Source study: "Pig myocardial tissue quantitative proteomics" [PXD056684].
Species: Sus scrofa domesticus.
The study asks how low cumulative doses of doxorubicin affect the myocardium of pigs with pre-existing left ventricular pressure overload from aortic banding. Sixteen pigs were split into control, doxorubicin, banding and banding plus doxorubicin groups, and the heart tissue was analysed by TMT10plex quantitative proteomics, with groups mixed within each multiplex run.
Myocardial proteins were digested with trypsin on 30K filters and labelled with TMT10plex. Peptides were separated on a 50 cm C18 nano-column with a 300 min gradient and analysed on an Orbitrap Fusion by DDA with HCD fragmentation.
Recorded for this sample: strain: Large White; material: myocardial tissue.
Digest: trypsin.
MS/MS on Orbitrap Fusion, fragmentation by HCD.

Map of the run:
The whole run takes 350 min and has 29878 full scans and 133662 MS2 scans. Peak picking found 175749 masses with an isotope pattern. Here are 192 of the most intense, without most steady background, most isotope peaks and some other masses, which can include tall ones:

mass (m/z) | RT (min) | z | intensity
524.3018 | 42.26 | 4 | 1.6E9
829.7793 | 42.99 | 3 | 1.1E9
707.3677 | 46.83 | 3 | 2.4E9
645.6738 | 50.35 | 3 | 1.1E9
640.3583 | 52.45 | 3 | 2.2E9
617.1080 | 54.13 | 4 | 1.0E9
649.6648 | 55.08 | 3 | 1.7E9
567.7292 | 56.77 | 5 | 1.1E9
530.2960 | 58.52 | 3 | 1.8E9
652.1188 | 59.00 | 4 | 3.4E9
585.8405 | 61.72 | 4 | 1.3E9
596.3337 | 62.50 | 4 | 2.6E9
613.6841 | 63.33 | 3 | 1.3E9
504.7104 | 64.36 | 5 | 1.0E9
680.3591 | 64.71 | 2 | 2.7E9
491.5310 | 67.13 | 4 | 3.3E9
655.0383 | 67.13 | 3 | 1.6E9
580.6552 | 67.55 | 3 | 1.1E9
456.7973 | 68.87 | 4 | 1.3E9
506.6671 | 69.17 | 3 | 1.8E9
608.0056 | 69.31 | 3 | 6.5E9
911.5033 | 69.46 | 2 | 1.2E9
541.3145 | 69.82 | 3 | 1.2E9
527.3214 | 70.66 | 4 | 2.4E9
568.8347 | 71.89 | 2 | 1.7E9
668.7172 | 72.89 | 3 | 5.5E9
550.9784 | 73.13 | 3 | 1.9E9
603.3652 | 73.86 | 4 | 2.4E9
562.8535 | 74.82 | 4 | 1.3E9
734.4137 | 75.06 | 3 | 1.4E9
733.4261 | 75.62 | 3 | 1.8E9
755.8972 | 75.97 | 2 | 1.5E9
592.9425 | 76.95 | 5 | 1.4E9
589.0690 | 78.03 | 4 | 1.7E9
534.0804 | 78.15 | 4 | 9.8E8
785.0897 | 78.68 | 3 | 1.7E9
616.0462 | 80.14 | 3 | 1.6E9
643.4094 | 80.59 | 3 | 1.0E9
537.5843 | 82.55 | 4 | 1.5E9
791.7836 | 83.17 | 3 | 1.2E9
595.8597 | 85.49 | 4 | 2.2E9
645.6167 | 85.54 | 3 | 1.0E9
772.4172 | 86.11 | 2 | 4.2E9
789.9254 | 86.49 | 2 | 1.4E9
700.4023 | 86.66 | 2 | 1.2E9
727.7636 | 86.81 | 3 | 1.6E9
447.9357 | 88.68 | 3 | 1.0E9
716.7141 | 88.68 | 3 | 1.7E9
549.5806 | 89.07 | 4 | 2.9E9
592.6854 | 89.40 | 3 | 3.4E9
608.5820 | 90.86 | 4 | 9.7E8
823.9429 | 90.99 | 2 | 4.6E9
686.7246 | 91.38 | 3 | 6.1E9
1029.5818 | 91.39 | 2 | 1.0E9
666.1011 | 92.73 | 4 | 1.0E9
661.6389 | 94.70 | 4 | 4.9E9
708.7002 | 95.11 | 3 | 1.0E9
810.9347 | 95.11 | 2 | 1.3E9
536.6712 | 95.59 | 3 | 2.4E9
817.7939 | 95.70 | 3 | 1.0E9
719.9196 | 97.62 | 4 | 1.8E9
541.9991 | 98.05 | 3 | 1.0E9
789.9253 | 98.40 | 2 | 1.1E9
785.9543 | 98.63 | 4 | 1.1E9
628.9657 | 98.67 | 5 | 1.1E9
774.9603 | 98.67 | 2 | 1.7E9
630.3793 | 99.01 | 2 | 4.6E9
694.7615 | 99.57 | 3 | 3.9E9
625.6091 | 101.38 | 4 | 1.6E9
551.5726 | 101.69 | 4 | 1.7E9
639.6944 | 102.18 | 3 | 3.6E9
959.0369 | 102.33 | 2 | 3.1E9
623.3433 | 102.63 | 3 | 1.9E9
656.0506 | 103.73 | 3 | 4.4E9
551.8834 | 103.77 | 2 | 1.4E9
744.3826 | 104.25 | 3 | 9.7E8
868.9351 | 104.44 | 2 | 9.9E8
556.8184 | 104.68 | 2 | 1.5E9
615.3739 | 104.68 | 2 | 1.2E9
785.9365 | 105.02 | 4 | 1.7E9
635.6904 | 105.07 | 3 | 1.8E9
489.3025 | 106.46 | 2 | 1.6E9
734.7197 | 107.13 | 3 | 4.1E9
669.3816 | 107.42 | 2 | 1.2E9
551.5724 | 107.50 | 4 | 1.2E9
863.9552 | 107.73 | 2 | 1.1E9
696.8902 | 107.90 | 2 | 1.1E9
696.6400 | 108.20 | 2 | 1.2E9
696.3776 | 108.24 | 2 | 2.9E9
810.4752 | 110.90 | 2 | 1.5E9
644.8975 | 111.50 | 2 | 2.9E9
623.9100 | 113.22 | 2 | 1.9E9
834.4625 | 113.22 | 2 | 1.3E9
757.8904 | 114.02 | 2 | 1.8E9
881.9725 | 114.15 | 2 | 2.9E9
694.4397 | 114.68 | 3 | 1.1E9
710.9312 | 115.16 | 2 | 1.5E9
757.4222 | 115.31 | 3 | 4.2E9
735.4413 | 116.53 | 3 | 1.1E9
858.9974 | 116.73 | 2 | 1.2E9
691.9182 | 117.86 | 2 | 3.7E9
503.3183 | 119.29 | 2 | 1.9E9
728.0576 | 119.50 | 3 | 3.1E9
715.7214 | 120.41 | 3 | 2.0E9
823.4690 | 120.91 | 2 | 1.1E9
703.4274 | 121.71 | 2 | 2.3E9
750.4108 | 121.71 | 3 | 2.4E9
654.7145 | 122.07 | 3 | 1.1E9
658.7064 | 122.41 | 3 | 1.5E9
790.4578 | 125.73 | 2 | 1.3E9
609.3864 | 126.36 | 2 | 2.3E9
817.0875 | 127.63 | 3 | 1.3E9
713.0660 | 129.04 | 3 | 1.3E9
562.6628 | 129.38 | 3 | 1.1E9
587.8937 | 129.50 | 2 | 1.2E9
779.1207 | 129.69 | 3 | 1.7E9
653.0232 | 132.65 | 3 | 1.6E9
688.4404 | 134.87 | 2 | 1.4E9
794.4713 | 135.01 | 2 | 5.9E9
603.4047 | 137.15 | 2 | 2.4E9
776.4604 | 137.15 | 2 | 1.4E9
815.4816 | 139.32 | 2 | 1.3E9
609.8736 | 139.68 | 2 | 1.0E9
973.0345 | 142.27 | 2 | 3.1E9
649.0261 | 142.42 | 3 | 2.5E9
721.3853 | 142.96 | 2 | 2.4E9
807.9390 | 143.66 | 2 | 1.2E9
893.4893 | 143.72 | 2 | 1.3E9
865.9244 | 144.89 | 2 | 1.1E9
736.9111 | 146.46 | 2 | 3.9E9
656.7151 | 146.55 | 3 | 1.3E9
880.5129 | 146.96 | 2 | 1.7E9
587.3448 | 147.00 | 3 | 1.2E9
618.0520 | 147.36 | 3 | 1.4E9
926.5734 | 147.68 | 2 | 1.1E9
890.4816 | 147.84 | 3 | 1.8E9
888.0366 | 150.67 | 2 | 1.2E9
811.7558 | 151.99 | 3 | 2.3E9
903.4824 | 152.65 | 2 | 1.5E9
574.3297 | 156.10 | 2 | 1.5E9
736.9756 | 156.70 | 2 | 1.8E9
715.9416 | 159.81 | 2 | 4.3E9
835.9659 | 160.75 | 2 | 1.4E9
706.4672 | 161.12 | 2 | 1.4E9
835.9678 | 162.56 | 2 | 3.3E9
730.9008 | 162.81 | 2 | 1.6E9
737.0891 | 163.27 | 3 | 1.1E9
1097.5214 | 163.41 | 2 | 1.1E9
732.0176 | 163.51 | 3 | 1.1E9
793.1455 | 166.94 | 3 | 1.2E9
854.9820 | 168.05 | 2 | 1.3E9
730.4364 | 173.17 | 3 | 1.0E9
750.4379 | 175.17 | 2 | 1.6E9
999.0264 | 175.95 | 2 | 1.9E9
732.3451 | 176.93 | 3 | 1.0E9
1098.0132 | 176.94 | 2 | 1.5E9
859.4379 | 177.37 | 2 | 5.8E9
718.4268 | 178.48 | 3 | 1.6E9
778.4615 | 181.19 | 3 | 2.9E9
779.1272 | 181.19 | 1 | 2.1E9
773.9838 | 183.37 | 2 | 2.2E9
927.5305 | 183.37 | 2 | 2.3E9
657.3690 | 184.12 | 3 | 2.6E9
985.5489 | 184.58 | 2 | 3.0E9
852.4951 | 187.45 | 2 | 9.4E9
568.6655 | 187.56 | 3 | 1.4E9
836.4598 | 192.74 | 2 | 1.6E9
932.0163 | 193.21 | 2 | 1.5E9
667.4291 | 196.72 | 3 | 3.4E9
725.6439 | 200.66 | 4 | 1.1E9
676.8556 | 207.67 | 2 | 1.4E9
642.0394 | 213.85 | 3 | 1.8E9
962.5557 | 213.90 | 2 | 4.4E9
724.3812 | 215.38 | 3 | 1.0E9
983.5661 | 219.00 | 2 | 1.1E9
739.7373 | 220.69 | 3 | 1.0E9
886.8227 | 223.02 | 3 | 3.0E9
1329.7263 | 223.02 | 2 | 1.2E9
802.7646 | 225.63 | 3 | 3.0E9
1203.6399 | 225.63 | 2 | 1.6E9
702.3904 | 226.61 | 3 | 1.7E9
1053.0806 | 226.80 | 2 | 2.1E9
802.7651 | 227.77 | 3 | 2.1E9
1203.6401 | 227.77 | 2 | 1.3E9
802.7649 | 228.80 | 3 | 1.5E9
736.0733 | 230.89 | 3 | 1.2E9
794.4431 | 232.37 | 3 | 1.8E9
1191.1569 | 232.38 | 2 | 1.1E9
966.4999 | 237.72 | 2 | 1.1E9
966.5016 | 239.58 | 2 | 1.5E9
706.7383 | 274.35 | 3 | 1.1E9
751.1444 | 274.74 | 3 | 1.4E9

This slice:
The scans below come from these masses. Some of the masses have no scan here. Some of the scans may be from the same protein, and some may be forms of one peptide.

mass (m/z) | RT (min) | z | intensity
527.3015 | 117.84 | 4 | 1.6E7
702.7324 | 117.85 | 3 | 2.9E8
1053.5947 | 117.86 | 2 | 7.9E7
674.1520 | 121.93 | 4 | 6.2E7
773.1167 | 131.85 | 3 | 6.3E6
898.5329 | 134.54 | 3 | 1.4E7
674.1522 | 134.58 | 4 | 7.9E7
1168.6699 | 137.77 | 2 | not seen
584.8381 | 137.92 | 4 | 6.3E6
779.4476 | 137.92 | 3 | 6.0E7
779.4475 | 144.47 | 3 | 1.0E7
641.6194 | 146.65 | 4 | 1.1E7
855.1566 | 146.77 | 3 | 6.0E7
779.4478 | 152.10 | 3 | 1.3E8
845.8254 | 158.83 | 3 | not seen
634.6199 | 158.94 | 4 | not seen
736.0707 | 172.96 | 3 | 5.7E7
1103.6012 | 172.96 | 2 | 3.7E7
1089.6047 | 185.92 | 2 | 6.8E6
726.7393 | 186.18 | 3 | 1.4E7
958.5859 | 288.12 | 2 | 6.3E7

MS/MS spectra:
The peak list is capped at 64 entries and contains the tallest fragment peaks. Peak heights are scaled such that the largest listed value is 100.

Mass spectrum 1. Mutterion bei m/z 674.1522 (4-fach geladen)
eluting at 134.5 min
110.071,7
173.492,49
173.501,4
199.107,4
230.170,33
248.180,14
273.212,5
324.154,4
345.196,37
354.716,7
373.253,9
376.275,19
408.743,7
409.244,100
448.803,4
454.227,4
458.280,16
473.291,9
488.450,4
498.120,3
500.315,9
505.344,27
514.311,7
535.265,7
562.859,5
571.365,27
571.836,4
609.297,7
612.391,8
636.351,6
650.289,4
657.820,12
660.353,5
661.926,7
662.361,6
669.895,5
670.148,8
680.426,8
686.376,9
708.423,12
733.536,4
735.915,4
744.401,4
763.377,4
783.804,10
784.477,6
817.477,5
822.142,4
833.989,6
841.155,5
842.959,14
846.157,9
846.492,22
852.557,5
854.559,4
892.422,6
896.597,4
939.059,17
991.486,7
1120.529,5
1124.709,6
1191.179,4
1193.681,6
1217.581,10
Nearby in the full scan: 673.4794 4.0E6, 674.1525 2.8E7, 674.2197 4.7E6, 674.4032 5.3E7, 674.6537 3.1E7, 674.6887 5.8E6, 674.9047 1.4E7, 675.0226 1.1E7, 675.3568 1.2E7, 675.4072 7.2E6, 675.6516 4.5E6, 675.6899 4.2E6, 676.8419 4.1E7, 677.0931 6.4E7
Candidate sequences:
  [+229.1629]-N[+0.9840]K[+229.1629]DPLNETVVDLYK[+229.1629]K[+229.1629], very high, 99%
Protein: Myosin-7 (MYH7, P79293)
Interpreted peaks:
409.24 → b3²⁺
345.20 → b1
230.17 → whole tag
505.34 → y4²⁺
376.28 → y1
939.06 → y12²⁺
842.96 → b11²⁺
783.80 → y14³⁺
473.29 → int. K[+229.1629]D
686.38 → b8²⁺
612.39 → y6²⁺
670.15 → parent-NH3⁴⁺ 13C
661.93 → y7²⁺
514.31 → b5²⁺
833.99 → y10²⁺
1124.71 → y5
562.86 → y5²⁺
817.48 → b3
669.90 → parent-NH3⁴⁺
448.80 → y3²⁺
896.60 → y3
733.54 → y2
735.92 → b9²⁺
454.23 → int. PLNE

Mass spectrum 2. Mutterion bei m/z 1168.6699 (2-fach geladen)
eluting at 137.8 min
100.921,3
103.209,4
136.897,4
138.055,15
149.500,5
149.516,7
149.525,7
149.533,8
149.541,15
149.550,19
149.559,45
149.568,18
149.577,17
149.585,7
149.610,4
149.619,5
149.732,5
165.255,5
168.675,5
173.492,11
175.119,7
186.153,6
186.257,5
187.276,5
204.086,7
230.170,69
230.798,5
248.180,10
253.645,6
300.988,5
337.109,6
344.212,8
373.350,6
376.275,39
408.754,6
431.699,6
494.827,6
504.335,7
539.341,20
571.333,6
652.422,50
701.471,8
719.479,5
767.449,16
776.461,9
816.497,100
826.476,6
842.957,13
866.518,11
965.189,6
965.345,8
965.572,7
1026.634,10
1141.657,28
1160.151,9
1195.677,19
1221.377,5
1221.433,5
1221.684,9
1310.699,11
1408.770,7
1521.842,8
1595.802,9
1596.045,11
Relative to scan 1, this peptide measures about 357.25 Da lighter. The peaks in common include that scan's b11²⁺ and y1. Shifted by that mass: that scan's y3 to 539.34 (y2 here), y5 to 767.45 (y4 here).
Candidate sequences:
  [+229.1629]-NK[+229.1629]DPLN[+0.9840]ETVVDLYK[+229.1629], very high, 99%
Protein: Myosin-7 (MYH7, P79293)
Interpreted peaks:
816.50 → b3
230.17 → whole tag
652.42 → y3
376.28 → y1
1141.66 → b6
539.34 → y2
1195.68 → y8
767.45 → y4
842.96 → b11²⁺
1310.70 → y9
866.52 → y5
1026.63 → b5
1160.15 → parent-NH3²⁺
701.47 → b2
344.21 → b1

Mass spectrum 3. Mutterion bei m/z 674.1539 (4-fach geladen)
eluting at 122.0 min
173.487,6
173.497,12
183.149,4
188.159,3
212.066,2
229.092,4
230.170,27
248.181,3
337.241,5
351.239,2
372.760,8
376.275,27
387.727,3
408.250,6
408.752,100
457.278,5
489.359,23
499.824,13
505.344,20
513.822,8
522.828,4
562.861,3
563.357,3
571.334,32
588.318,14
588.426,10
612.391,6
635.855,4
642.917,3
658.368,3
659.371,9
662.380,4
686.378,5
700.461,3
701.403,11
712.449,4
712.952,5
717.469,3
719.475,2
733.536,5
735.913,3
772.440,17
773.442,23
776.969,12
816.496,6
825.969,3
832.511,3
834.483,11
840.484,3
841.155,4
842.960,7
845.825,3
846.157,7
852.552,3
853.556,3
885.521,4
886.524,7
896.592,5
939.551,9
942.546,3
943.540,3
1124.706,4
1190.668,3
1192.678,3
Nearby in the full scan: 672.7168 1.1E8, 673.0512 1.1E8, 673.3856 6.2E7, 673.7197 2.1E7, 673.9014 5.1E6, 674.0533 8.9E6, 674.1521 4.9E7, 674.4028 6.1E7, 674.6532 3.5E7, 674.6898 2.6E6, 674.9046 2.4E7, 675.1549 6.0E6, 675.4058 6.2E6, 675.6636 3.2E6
Same precursor as scan 1, but 13 min earlier. A modification may sit on another residue here, which would move the fragments between the two sites. The peaks in common include scan 1's b11²⁺, y1, y2, y3, y4²⁺, y5, y5²⁺ and y6²⁺.
Candidate sequences:
  [+229.1629]-NK[+229.1629]DPLN[+0.9840]ETVVDLYK[+229.1629]K[+229.1629], very high, 99%
Protein: Myosin-7 (MYH7, P79293)
Interpreted peaks:
408.75 → b3²⁺
571.33 → b6²⁺
230.17 → whole tag
376.28 → y1
773.44 → b14³⁺
505.34 → y4²⁺
776.97 → y9²⁺
834.48 → y10²⁺
939.55 → y12²⁺
513.82 → b5²⁺
842.96 → b11²⁺
816.50 → b3
612.39 → y6²⁺
457.28 → b4²⁺
733.54 → y2
896.59 → y3
712.95 → y8²⁺ 13C
686.38 → b8²⁺
635.86 → b7²⁺
712.45 → y8²⁺
1124.71 → y5
735.91 → b9²⁺
563.36 → y5²⁺ 13C
562.86 → y5²⁺
825.97 → y10-NH3²⁺
351.24 → b2²⁺

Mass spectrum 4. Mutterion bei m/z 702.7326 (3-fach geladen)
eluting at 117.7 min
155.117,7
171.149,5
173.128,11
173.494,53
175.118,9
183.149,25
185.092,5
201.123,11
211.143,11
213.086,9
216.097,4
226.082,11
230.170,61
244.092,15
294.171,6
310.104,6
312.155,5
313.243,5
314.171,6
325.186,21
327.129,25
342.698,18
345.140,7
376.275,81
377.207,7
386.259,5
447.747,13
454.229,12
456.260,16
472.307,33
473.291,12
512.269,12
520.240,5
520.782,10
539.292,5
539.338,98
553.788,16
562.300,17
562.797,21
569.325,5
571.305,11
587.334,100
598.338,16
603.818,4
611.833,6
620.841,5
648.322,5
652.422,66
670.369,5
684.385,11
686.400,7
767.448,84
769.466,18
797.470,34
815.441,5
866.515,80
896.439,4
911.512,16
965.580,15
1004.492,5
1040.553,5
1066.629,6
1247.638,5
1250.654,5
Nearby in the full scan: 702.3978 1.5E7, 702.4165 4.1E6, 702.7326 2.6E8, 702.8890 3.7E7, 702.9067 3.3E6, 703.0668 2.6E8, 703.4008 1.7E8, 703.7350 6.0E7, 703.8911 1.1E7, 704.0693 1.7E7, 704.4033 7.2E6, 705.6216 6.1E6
Relative to scan 2, this peptide measures about 230.15 Da lighter. The peaks in common include scan 2's y1, y2, y3, y4 and y5. Shifted by that mass: that scan's b6 to 911.51.
Candidate sequences:
  NK[+229.1629]DPLNETVVDLYK[+229.1629], very high, 99%
Protein: Myosin-7 (MYH7, P79293)
Interpreted peaks:
587.33 → b3
539.34 → y2
767.45 → y4
376.28 → y1
866.52 → y5
652.42 → y3
230.17 → whole tag
797.47 → b5
472.31 → b2
183.15 → int. PL-CO
327.13 → int. NET-H2O
325.19 → int. PLN
562.80 → b8-NH3²⁺
342.70 → b4²⁺
562.30 → b8-H2O²⁺
598.34 → y8²⁺
911.51 → b6
456.26 → b6²⁺
244.09 → int. NE
965.58 → y6
447.75 → b6-NH3²⁺
473.29 → int. K[+229.1629]D
512.27 → b7-NH3²⁺
454.23 → int. PLNE
173.13 → int. TV-CO
226.08 → int. NE-H2O
571.31 → b8²⁺
211.14 → int. PL
684.39 → b4
201.12 → int. TV
520.78 → b7²⁺
213.09 → int. DP
345.14 → int. NET
611.83 → b9-H2O²⁺
294.17 → b3²⁺
1066.63 → y7
314.17 → int. VVD
569.33 → b3-H2O
670.37 → b10²⁺
185.09 → int. DP-CO
1040.55 → b7
620.84 → b9²⁺
216.10 → int. NE-CO

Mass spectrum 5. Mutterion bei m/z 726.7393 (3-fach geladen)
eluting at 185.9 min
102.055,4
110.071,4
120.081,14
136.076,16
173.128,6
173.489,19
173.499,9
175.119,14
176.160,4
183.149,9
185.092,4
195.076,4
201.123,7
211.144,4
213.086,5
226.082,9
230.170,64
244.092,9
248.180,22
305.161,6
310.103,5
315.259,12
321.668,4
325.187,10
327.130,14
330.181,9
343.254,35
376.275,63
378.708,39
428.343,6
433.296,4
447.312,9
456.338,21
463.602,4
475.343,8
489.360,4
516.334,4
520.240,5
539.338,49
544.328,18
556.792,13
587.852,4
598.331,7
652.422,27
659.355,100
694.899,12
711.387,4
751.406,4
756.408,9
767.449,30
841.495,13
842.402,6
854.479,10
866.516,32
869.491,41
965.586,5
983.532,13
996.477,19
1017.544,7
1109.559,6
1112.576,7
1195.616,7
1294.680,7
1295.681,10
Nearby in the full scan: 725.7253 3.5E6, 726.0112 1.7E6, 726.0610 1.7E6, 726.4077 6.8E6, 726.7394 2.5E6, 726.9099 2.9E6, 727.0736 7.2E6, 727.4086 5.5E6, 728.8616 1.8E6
Against scan 4, this peptide measures about 72.02 Da heavier. The peaks in common include scan 4's y1, y2, y3, y4, y5 and y6. Moved by the same mass, divided by the ion's charge: that scan's b2 to 544.33, b3 to 659.36, b3²⁺ to 330.18, b4 to 756.41, b4²⁺ to 378.71.
Candidate sequences:
  [+229.1629]-NK[+72.0211]DPLNETVVDLYK[+229.1629], moderate, 75%
Protein: Myosin-7 (MYH7, P79293), if the peptide is right
Interpreted peaks:
659.36 → b3
230.17 → whole tag
376.28 → y1
539.34 → y2
869.49 → b5
378.71 → b4²⁺
866.52 → y5
767.45 → y4
652.42 → y3
544.33 → b2
136.08 → imm Y
556.79 → b7²⁺
983.53 → b6
841.50 → a5
325.19 → int. PLN
1295.68 → b9-H2O 13C
244.09 → int. NE
183.15 → int. PL-CO
226.08 → int. NE-H2O
756.41 → b4
330.18 → b3²⁺
1195.62 → b8-H2O
201.12 → int. TV
1294.68 → b9-H2O
1112.58 → b7
173.13 → int. TV-CO
213.09 → int. DP
965.59 → y6
185.09 → int. DP-CO
102.06 → imm E
211.14 → int. PL
321.67 → b3-NH3²⁺
516.33 → a2

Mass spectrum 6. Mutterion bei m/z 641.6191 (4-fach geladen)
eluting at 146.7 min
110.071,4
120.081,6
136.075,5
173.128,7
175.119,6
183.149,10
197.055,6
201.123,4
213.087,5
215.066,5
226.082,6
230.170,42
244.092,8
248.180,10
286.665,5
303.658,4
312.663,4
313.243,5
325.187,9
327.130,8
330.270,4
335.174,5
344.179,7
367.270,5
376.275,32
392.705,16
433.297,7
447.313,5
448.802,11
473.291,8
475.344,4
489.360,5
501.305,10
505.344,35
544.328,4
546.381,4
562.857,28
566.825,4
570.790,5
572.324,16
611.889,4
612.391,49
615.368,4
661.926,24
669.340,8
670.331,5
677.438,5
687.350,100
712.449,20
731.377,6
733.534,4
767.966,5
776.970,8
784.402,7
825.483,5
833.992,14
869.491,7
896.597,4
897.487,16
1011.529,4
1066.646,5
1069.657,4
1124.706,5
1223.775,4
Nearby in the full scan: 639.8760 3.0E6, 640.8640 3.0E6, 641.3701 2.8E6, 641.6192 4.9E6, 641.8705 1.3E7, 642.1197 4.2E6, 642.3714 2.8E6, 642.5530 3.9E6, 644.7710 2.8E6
Relative to scan 1, the neutral mass is about 130.13 Da lighter. The peaks in common include scan 1's y3, y3²⁺, y4²⁺, y5, y5²⁺, y6²⁺, y7²⁺ and y10²⁺. Shifted by that mass, divided by the ion's charge: that scan's b3 to 687.35, b3²⁺ to 344.18.
Candidate sequences:
  [+229.1629]-NK[+100.0160]DPLNETVVDLYK[+229.1629]K[+229.1629], high, 90%
Protein: Myosin-7 (MYH7, P79293)
Interpreted peaks:
687.35 → b3
612.39 → y6²⁺
230.17 → whole tag
505.34 → y4²⁺
376.28 → y1
562.86 → y5²⁺
661.93 → y7²⁺
712.45 → y8²⁺
572.32 → b2
897.49 → b5
392.71 → b4²⁺
833.99 → y10²⁺
448.80 → y3²⁺
325.19 → int. PLN
776.97 → y9²⁺
244.09 → int. NE
669.34 → b3-H2O
344.18 → b3²⁺
784.40 → b4
869.49 → a5
173.13 → int. TV-CO
226.08 → int. NE-H2O
570.79 → b7²⁺
1124.71 → y5
825.48 → y10-NH3²⁺
136.08 → imm Y
286.67 → b2²⁺
367.27 → y2²⁺
335.17 → b3-H2O²⁺
670.33 → b3-NH3
767.97 → y9-H2O²⁺
213.09 → int. DP
733.53 → y2
544.33 → a2
1223.78 → y6
896.60 → y3
1011.53 → b6
201.12 → int. TV

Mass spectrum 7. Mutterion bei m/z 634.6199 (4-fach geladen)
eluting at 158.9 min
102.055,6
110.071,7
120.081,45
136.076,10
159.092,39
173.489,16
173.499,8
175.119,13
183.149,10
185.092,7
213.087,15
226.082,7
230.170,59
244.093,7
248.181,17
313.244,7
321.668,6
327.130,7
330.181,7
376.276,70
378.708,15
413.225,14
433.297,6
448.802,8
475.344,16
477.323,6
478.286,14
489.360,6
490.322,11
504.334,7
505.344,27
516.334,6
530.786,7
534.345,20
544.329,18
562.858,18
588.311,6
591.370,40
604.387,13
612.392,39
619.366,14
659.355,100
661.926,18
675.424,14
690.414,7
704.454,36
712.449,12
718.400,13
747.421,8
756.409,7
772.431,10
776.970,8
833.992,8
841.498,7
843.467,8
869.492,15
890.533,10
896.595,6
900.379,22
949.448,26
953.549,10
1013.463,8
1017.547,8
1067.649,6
Compared with scan 6, this peptide measures about 28.00 Da lighter. Recurring here: scan 6's y3²⁺, y4²⁺, y5²⁺, y6²⁺, y7²⁺, y8²⁺, y9²⁺ and y10²⁺. Moved by the same mass, divided by the ion's charge: that scan's b2 to 544.33, b3 to 659.36, b3²⁺ to 330.18, b4 to 756.41, b4²⁺ to 378.71.
Candidate sequences:
  [+229.1629]-NK[+72.0211]DPLNETVVDLYK[+229.1629]K[+229.1629], moderate, 75%
Protein: Myosin-7 (MYH7, P79293), if the peptide is right
Interpreted peaks:
659.36 → b3
376.28 → y1
230.17 → whole tag
612.39 → y6²⁺
505.34 → y4²⁺
661.93 → y7²⁺
544.33 → b2
562.86 → y5²⁺
378.71 → b4²⁺
869.49 → b5
712.45 → y8²⁺
136.08 → imm Y
890.53 → y11²⁺
833.99 → y10²⁺
448.80 → y3²⁺
776.97 → y9²⁺
756.41 → b4
841.50 → a5
330.18 → b3²⁺
321.67 → b3-NH3²⁺
896.60 → y3
516.33 → a2
102.06 → imm E

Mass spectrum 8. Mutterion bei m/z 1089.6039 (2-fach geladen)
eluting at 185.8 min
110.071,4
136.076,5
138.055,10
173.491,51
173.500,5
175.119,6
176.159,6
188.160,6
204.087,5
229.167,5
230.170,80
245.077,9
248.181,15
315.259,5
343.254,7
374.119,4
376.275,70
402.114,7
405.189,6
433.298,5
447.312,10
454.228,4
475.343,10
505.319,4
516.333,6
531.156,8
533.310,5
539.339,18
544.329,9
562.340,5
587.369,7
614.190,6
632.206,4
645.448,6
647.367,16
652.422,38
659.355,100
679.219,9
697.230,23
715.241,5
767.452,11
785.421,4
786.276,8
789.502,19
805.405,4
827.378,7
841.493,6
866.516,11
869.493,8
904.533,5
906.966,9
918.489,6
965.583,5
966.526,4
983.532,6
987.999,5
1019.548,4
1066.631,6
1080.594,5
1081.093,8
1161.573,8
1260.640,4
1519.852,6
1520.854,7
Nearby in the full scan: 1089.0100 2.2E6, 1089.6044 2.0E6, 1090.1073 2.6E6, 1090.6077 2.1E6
Relative to scan 4, this peptide measures about 72.02 Da heavier. Recurring here: scan 4's y1, y2, y3, y4, y5, y6 and y7. Moved by the same mass: that scan's b2 to 544.33, b3 to 659.36, b5 to 869.49, b6 to 983.53.
Candidate sequences:
  [+229.1629]-NK[+72.0211]DPLNETVVDLYK[+229.1629], moderate, 75%
Protein: Myosin-7 (MYH7, P79293), if the peptide is right
Interpreted peaks:
659.36 → b3
230.17 → whole tag
376.28 → y1
652.42 → y3
539.34 → y2
866.52 → y5
767.45 → y4
544.33 → b2
869.49 → b5
1081.09 → parent-NH3²⁺
1520.85 → y11 13C
1066.63 → y7
516.33 → a2
983.53 → b6
841.49 → a5
1519.85 → y11
965.58 → y6
136.08 → imm Y
1080.59 → parent-H2O²⁺
454.23 → int. PLNE

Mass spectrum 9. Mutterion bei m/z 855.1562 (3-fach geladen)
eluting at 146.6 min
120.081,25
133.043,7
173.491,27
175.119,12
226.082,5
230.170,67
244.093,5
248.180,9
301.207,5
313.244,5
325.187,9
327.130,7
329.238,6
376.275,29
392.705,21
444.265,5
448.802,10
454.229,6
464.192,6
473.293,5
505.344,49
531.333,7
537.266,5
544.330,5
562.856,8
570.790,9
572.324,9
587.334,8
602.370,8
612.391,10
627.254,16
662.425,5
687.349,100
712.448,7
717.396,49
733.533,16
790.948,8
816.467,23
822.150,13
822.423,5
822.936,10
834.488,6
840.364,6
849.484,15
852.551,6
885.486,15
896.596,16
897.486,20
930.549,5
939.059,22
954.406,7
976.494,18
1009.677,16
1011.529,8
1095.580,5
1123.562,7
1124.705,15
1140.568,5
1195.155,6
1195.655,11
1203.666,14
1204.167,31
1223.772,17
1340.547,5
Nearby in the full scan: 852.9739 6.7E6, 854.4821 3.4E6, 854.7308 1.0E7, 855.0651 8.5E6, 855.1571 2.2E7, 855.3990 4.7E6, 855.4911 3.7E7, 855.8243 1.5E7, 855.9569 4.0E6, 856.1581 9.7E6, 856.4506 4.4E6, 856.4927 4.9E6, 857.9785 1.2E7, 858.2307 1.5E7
Same neutral mass as scan 6, at another charge and at about the same time. The peaks in common include scan 6's y3, y3²⁺, y4²⁺, y5, y5²⁺, y6, y6²⁺ and y8²⁺.
Candidate sequences:
  [+229.1629]-NK[+100.0160]DPLNETVVDLYK[+229.1629]K[+229.1629], high, 90%
Protein: Myosin-7 (MYH7, P79293)
Interpreted peaks:
687.35 → b3
230.17 → whole tag
505.34 → y4²⁺
376.28 → y1
939.06 → y12²⁺
392.71 → b4²⁺
897.49 → b5
1223.77 → y6
1009.68 → y4
896.60 → y3
733.53 → y2
1124.71 → y5
849.48 → parent-NH3³⁺
448.80 → y3²⁺
612.39 → y6²⁺
572.32 → b2
570.79 → b7²⁺
325.19 → int. PLN
1011.53 → b6
562.86 → y5²⁺
712.45 → y8²⁺
454.23 → int. PLNE
226.08 → int. NE-H2O
544.33 → a2
930.55 → y12-NH3²⁺
1140.57 → b7
244.09 → int. NE

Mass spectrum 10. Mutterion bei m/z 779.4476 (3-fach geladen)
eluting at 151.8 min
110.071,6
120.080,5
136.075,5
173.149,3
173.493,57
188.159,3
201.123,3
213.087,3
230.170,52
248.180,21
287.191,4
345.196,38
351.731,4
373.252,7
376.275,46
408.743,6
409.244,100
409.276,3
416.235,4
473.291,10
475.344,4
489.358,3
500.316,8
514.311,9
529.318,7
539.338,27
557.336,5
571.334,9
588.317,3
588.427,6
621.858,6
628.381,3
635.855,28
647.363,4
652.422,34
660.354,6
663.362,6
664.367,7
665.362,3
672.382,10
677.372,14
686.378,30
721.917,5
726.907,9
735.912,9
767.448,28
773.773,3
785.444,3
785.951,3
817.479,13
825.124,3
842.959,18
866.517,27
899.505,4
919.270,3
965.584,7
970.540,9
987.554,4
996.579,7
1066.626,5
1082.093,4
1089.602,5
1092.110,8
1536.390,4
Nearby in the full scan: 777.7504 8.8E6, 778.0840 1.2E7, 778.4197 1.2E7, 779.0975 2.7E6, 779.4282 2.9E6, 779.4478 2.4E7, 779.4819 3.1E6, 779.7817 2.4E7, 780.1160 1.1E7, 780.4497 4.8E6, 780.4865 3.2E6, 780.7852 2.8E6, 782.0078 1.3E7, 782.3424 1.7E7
Same neutral mass as scan 2, in a different charge state, but 14 min later. A modification may sit on another residue here, which would move the fragments between the two sites. Recurring here: that scan's b11²⁺, y1, y2, y3, y4 and y5.
Candidate sequences:
  [+229.1629]-N[+0.9840]K[+229.1629]DPLNETVVDLYK[+229.1629], very high, 99%
Protein: Myosin-7 (MYH7, P79293)
Interpreted peaks:
409.24 → b3²⁺
230.17 → whole tag
376.28 → y1
345.20 → b1
652.42 → y3
686.38 → b8²⁺
635.86 → b7²⁺
767.45 → y4
866.52 → y5
539.34 → y2
842.96 → b11²⁺
677.37 → b8-H2O²⁺
817.48 → b3
473.29 → int. K[+229.1629]D
571.33 → b6²⁺
735.91 → b9²⁺
514.31 → b5²⁺
726.91 → b9-H2O²⁺
965.58 → y6
996.58 → y13²⁺
1066.63 → y7
136.08 → imm Y
899.51 → b12²⁺
351.73 → b2²⁺
201.12 → int. TV
213.09 → int. DP
785.95 → b10²⁺ 13C
773.77 → parent-NH3³⁺
785.44 → b10²⁺

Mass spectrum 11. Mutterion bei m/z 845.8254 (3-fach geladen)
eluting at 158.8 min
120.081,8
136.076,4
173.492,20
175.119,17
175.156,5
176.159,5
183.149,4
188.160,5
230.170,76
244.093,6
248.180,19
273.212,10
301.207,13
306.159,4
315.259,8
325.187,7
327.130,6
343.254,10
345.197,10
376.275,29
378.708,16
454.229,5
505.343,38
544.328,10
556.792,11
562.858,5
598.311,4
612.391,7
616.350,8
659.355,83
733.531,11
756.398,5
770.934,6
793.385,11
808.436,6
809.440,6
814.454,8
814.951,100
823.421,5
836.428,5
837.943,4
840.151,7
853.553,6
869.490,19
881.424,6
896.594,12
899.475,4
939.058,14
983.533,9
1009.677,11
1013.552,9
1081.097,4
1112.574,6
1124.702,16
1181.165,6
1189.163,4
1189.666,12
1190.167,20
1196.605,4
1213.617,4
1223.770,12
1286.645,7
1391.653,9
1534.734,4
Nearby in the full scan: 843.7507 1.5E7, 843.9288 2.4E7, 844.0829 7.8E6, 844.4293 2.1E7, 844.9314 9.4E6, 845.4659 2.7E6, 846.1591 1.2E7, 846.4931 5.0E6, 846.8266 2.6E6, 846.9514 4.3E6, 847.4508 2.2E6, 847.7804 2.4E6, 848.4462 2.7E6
Against scan 9, the neutral mass is about 27.99 Da lighter. Shared peaks include scan 9's y3, y4, y4²⁺, y5, y5²⁺, y6, y6²⁺ and y12²⁺. Shifted by that mass, divided by the ion's charge: that scan's b2 to 544.33, b3 to 659.36, b4²⁺ to 378.71, b5 to 869.49, b6 to 983.53.
Candidate sequences:
  [+229.1629]-NK[+72.0211]DPLNETVVDLYK[+229.1629]K[+229.1629], moderate, 75%
Protein: Myosin-7 (MYH7, P79293), if the peptide is right
Interpreted peaks:
659.36 → b3
230.17 → whole tag
505.34 → y4²⁺
376.28 → y1
869.49 → b5
378.71 → b4²⁺
1124.70 → y5
939.06 → y12²⁺
1223.77 → y6
896.59 → y3
733.53 → y2
556.79 → b7²⁺
1009.68 → y4
544.33 → b2
983.53 → b6
840.15 → parent-NH3³⁺
612.39 → y6²⁺
325.19 → int. PLN
244.09 → int. NE
1112.57 → b7
562.86 → y5²⁺
454.23 → int. PLNE
136.08 → imm Y
1213.62 → b8
598.31 → b8-H2O²⁺
1196.61 → b8-NH3

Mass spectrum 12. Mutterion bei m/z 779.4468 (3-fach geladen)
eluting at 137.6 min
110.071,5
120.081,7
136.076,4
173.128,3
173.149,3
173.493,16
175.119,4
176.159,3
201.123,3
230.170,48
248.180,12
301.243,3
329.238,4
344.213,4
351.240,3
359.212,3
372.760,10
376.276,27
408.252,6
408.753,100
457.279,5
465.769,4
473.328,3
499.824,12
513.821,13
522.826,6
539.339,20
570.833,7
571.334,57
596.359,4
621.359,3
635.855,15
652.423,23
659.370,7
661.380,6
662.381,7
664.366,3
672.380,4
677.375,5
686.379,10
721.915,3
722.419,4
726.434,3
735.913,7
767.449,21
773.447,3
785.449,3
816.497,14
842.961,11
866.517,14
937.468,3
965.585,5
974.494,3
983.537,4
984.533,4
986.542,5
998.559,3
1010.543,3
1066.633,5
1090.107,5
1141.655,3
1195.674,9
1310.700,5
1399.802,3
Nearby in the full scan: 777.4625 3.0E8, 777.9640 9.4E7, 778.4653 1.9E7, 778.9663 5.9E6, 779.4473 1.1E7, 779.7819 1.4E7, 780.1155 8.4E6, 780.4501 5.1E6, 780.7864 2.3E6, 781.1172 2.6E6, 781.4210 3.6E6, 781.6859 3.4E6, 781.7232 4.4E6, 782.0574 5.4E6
Same precursor as scan 10, but 14 min earlier. A modification may sit on another residue here, which would move the fragments between the two sites. The peaks in common include scan 10's b11²⁺, y1, y2, y3, y4, y5, y6 and y7.
Candidate sequences:
  [+229.1629]-NK[+229.1629]DPLN[+0.9840]ETVVDLYK[+229.1629], very high, 99%
Protein: Myosin-7 (MYH7, P79293)
Interpreted peaks:
408.75 → b3²⁺
571.33 → b6²⁺
230.17 → whole tag
376.28 → y1
652.42 → y3
767.45 → y4
539.34 → y2
635.86 → b7²⁺
866.52 → y5
816.50 → b3
513.82 → b5²⁺
842.96 → b11²⁺
686.38 → b8²⁺
1195.67 → y8
735.91 → b9²⁺
677.38 → b8-H2O²⁺
1066.63 → y7
1310.70 → y9
965.59 → y6
457.28 → b4²⁺
344.21 → b1
136.08 → imm Y
351.24 → b2²⁺
773.45 → parent-H2O³⁺
785.45 → b10²⁺
201.12 → int. TV
1141.66 → b6
173.13 → int. TV-CO

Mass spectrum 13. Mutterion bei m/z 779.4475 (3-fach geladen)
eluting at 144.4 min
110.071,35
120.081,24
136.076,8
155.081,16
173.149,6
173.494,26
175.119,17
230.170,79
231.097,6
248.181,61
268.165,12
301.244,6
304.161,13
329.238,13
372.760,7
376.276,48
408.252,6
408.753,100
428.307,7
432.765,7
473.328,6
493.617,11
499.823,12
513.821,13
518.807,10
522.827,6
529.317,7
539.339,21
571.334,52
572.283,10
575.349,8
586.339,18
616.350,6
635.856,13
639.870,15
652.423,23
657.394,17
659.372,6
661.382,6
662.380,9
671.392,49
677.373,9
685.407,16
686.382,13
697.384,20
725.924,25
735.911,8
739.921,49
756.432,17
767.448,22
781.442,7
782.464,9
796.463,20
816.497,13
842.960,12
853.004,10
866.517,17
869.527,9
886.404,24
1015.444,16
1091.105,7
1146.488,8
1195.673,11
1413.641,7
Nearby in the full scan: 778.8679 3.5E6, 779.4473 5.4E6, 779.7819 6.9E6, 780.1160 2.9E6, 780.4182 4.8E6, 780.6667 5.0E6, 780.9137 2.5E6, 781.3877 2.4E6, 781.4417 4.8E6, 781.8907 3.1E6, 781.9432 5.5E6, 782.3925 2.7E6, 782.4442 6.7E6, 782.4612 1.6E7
The same precursor as scan 10, but 7 min earlier. A modification may sit on another residue here, which would move the fragments between the two sites. Shared peaks include that scan's b8²⁺, b9²⁺, b11²⁺, y1, y2, y3, y4 and y5.
Candidate sequences:
  [+229.1629]-NK[+229.1629]DPLN[+0.9840]ETVVDLYK[+229.1629], very high, 99%
Protein: Myosin-7 (MYH7, P79293)
Interpreted peaks:
408.75 → b3²⁺
230.17 → whole tag
571.33 → b6²⁺
376.28 → y1
652.42 → y3
767.45 → y4
539.34 → y2
866.52 → y5
816.50 → b3
635.86 → b7²⁺
513.82 → b5²⁺
686.38 → b8²⁺
842.96 → b11²⁺
1195.67 → y8
677.37 → b8-H2O²⁺
735.91 → b9²⁺
136.08 → imm Y

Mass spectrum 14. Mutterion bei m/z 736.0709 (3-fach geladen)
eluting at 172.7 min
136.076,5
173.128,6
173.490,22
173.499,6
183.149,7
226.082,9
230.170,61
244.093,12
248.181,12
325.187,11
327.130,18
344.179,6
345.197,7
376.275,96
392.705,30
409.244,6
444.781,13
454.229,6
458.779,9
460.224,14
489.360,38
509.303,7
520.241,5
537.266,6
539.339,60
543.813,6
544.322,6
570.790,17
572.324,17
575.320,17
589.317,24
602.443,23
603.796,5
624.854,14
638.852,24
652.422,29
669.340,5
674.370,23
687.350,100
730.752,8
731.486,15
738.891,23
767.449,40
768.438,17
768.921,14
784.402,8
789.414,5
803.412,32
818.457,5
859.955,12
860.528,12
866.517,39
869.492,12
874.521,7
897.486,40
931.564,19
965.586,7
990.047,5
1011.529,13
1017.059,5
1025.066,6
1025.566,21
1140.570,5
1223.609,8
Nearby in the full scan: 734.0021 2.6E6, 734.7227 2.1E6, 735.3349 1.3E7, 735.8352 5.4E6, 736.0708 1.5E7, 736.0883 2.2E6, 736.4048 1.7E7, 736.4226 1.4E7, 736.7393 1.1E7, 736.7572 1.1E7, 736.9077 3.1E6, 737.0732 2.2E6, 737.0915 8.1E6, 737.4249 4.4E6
Against scan 4, the neutral mass is about 100.01 Da heavier. The peaks in common include scan 4's y1, y2, y3, y4, y5 and y6. Moved by the same mass, divided by the ion's charge: that scan's b2 to 572.32, b3 to 687.35, b3²⁺ to 344.18, b4 to 784.40, b4²⁺ to 392.71.
Candidate sequences:
  [+229.1629]-NK[+100.0160]DPLNETVVDLYK[+229.1629], high, 90%
Protein: Myosin-7 (MYH7, P79293)
Interpreted peaks:
687.35 → b3
376.28 → y1
230.17 → whole tag
539.34 → y2
897.49 → b5
767.45 → y4
866.52 → y5
392.71 → b4²⁺
652.42 → y3
572.32 → b2
570.79 → b7²⁺
1011.53 → b6
244.09 → int. NE
869.49 → a5
325.19 → int. PLN
226.08 → int. NE-H2O
784.40 → b4
1223.61 → b8-H2O
965.59 → y6
344.18 → b3²⁺
454.23 → int. PLNE
669.34 → b3-H2O
136.08 → imm Y
1140.57 → b7

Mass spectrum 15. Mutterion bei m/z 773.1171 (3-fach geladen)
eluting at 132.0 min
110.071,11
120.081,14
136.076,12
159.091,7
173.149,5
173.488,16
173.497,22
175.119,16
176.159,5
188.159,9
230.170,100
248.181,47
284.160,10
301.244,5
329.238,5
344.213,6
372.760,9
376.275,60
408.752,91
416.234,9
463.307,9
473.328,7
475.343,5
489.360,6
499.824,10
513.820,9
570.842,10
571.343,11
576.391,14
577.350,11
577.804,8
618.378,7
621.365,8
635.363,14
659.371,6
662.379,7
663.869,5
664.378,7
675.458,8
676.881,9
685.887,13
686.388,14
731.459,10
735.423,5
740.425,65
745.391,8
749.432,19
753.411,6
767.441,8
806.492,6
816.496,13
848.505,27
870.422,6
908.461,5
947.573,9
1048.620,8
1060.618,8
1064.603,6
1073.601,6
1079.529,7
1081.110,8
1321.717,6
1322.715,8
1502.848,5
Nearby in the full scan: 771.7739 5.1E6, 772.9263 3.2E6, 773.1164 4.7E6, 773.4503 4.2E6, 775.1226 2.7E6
Relative to scan 12, this peptide measures about 18.99 Da lighter. The peaks in common include that scan's b1, b3, b3²⁺, b5²⁺ and y1.
Candidate sequences:
  [+229.1629]-NK[+229.1629]DPLNETVVD[-18.0106]LYK[+229.1629], high, 85%
Protein: Myosin-7 (MYH7, P79293)
Interpreted peaks:
230.17 → whole tag
408.75 → b3²⁺
376.28 → y1
848.51 → y5
749.43 → y4
635.36 → b7²⁺
686.39 → b8²⁺ 13C
685.89 → b8²⁺
816.50 → b3
136.08 → imm Y
571.34 → b6²⁺ 13C
570.84 → b6²⁺
513.82 → b5²⁺
947.57 → y6
676.88 → b8-H2O²⁺
1048.62 → y7
767.44 → parent-NH3³⁺
344.21 → b1
735.42 → b9²⁺

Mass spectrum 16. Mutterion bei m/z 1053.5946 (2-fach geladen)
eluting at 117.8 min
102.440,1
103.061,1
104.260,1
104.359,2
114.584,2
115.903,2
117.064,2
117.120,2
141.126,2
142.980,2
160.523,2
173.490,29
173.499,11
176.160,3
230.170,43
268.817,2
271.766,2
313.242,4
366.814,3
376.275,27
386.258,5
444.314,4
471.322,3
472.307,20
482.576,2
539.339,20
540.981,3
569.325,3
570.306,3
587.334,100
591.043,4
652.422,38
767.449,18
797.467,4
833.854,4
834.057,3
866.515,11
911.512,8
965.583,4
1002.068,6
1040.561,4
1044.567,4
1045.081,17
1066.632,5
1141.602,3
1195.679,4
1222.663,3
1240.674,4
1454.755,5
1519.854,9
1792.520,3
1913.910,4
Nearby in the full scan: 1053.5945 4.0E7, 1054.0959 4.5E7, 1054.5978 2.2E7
Same neutral mass as scan 4, at another charge and at about the same time. The peaks in common include scan 4's b7, y1, y2, y3, y4, y5, y6 and y7.
Candidate sequences:
  NK[+229.1629]DPLNETVVDLYK[+229.1629], very high, 99%
Protein: Myosin-7 (MYH7, P79293)
Interpreted peaks:
587.33 → b3
230.17 → whole tag
652.42 → y3
376.28 → y1
472.31 → b2
539.34 → y2
767.45 → y4
1045.08 → parent-NH3²⁺
866.52 → y5
1519.85 → y11
911.51 → b6
1066.63 → y7
1454.76 → b11
444.31 → a2
965.58 → y6
1195.68 → y8
797.47 → b5
1040.56 → b7
1240.67 → b9
1141.60 → b8
1222.66 → b9-H2O
569.33 → b3-H2O
570.31 → b3-NH3

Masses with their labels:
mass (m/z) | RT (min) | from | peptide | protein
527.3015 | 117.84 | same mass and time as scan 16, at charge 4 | NK[+229.1629]DPLNETVVDLYK[+229.1629] | MYH7
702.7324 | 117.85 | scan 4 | NK[+229.1629]DPLNETVVDLYK[+229.1629] | MYH7
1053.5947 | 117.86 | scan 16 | NK[+229.1629]DPLNETVVDLYK[+229.1629] | MYH7
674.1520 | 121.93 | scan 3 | [+229.1629]-NK[+229.1629]DPLN[+0.9840]ETVVDLYK[+229.1629]K[+229.1629] | MYH7
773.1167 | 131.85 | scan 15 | [+229.1629]-NK[+229.1629]DPLNETVVD[-18.0106]LYK[+229.1629] | MYH7
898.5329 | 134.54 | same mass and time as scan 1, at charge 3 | [+229.1629]-N[+0.9840]K[+229.1629]DPLNETVVDLYK[+229.1629]K[+229.1629] | MYH7
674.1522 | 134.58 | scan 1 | [+229.1629]-N[+0.9840]K[+229.1629]DPLNETVVDLYK[+229.1629]K[+229.1629] | MYH7
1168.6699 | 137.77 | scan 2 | [+229.1629]-NK[+229.1629]DPLN[+0.9840]ETVVDLYK[+229.1629] | MYH7
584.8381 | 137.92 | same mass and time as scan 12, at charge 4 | [+229.1629]-NK[+229.1629]DPLN[+0.9840]ETVVDLYK[+229.1629] | MYH7
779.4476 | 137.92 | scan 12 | [+229.1629]-NK[+229.1629]DPLN[+0.9840]ETVVDLYK[+229.1629] | MYH7
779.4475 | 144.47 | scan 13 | [+229.1629]-NK[+229.1629]DPLN[+0.9840]ETVVDLYK[+229.1629] | MYH7
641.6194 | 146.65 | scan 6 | [+229.1629]-NK[+100.0160]DPLNETVVDLYK[+229.1629]K[+229.1629] | MYH7
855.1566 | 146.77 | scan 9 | [+229.1629]-NK[+100.0160]DPLNETVVDLYK[+229.1629]K[+229.1629] | MYH7
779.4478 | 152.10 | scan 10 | [+229.1629]-N[+0.9840]K[+229.1629]DPLNETVVDLYK[+229.1629] | MYH7
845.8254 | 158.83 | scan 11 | [+229.1629]-NK[+72.0211]DPLNETVVDLYK[+229.1629]K[+229.1629] (uncertain) | MYH7, if the peptide is right
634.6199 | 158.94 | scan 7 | [+229.1629]-NK[+72.0211]DPLNETVVDLYK[+229.1629]K[+229.1629] (uncertain) | MYH7, if the peptide is right
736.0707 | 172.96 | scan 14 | [+229.1629]-NK[+100.0160]DPLNETVVDLYK[+229.1629] | MYH7
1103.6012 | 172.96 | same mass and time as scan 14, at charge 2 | [+229.1629]-NK[+100.0160]DPLNETVVDLYK[+229.1629] | MYH7
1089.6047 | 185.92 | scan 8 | [+229.1629]-NK[+72.0211]DPLNETVVDLYK[+229.1629] (uncertain) | MYH7, if the peptide is right
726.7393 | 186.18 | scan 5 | [+229.1629]-NK[+72.0211]DPLNETVVDLYK[+229.1629] (uncertain) | MYH7, if the peptide is right
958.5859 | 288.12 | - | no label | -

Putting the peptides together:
- Scans 1, 2, 3, 4, 6, 9, 10, 12, 13, 14, 15 and 16: 2 peptides of Myosin-7 (MYH7, P79293). These scans cover residues 597-611 of its 1935 residues. Scans 5, 7, 8 and 11 may belong here too.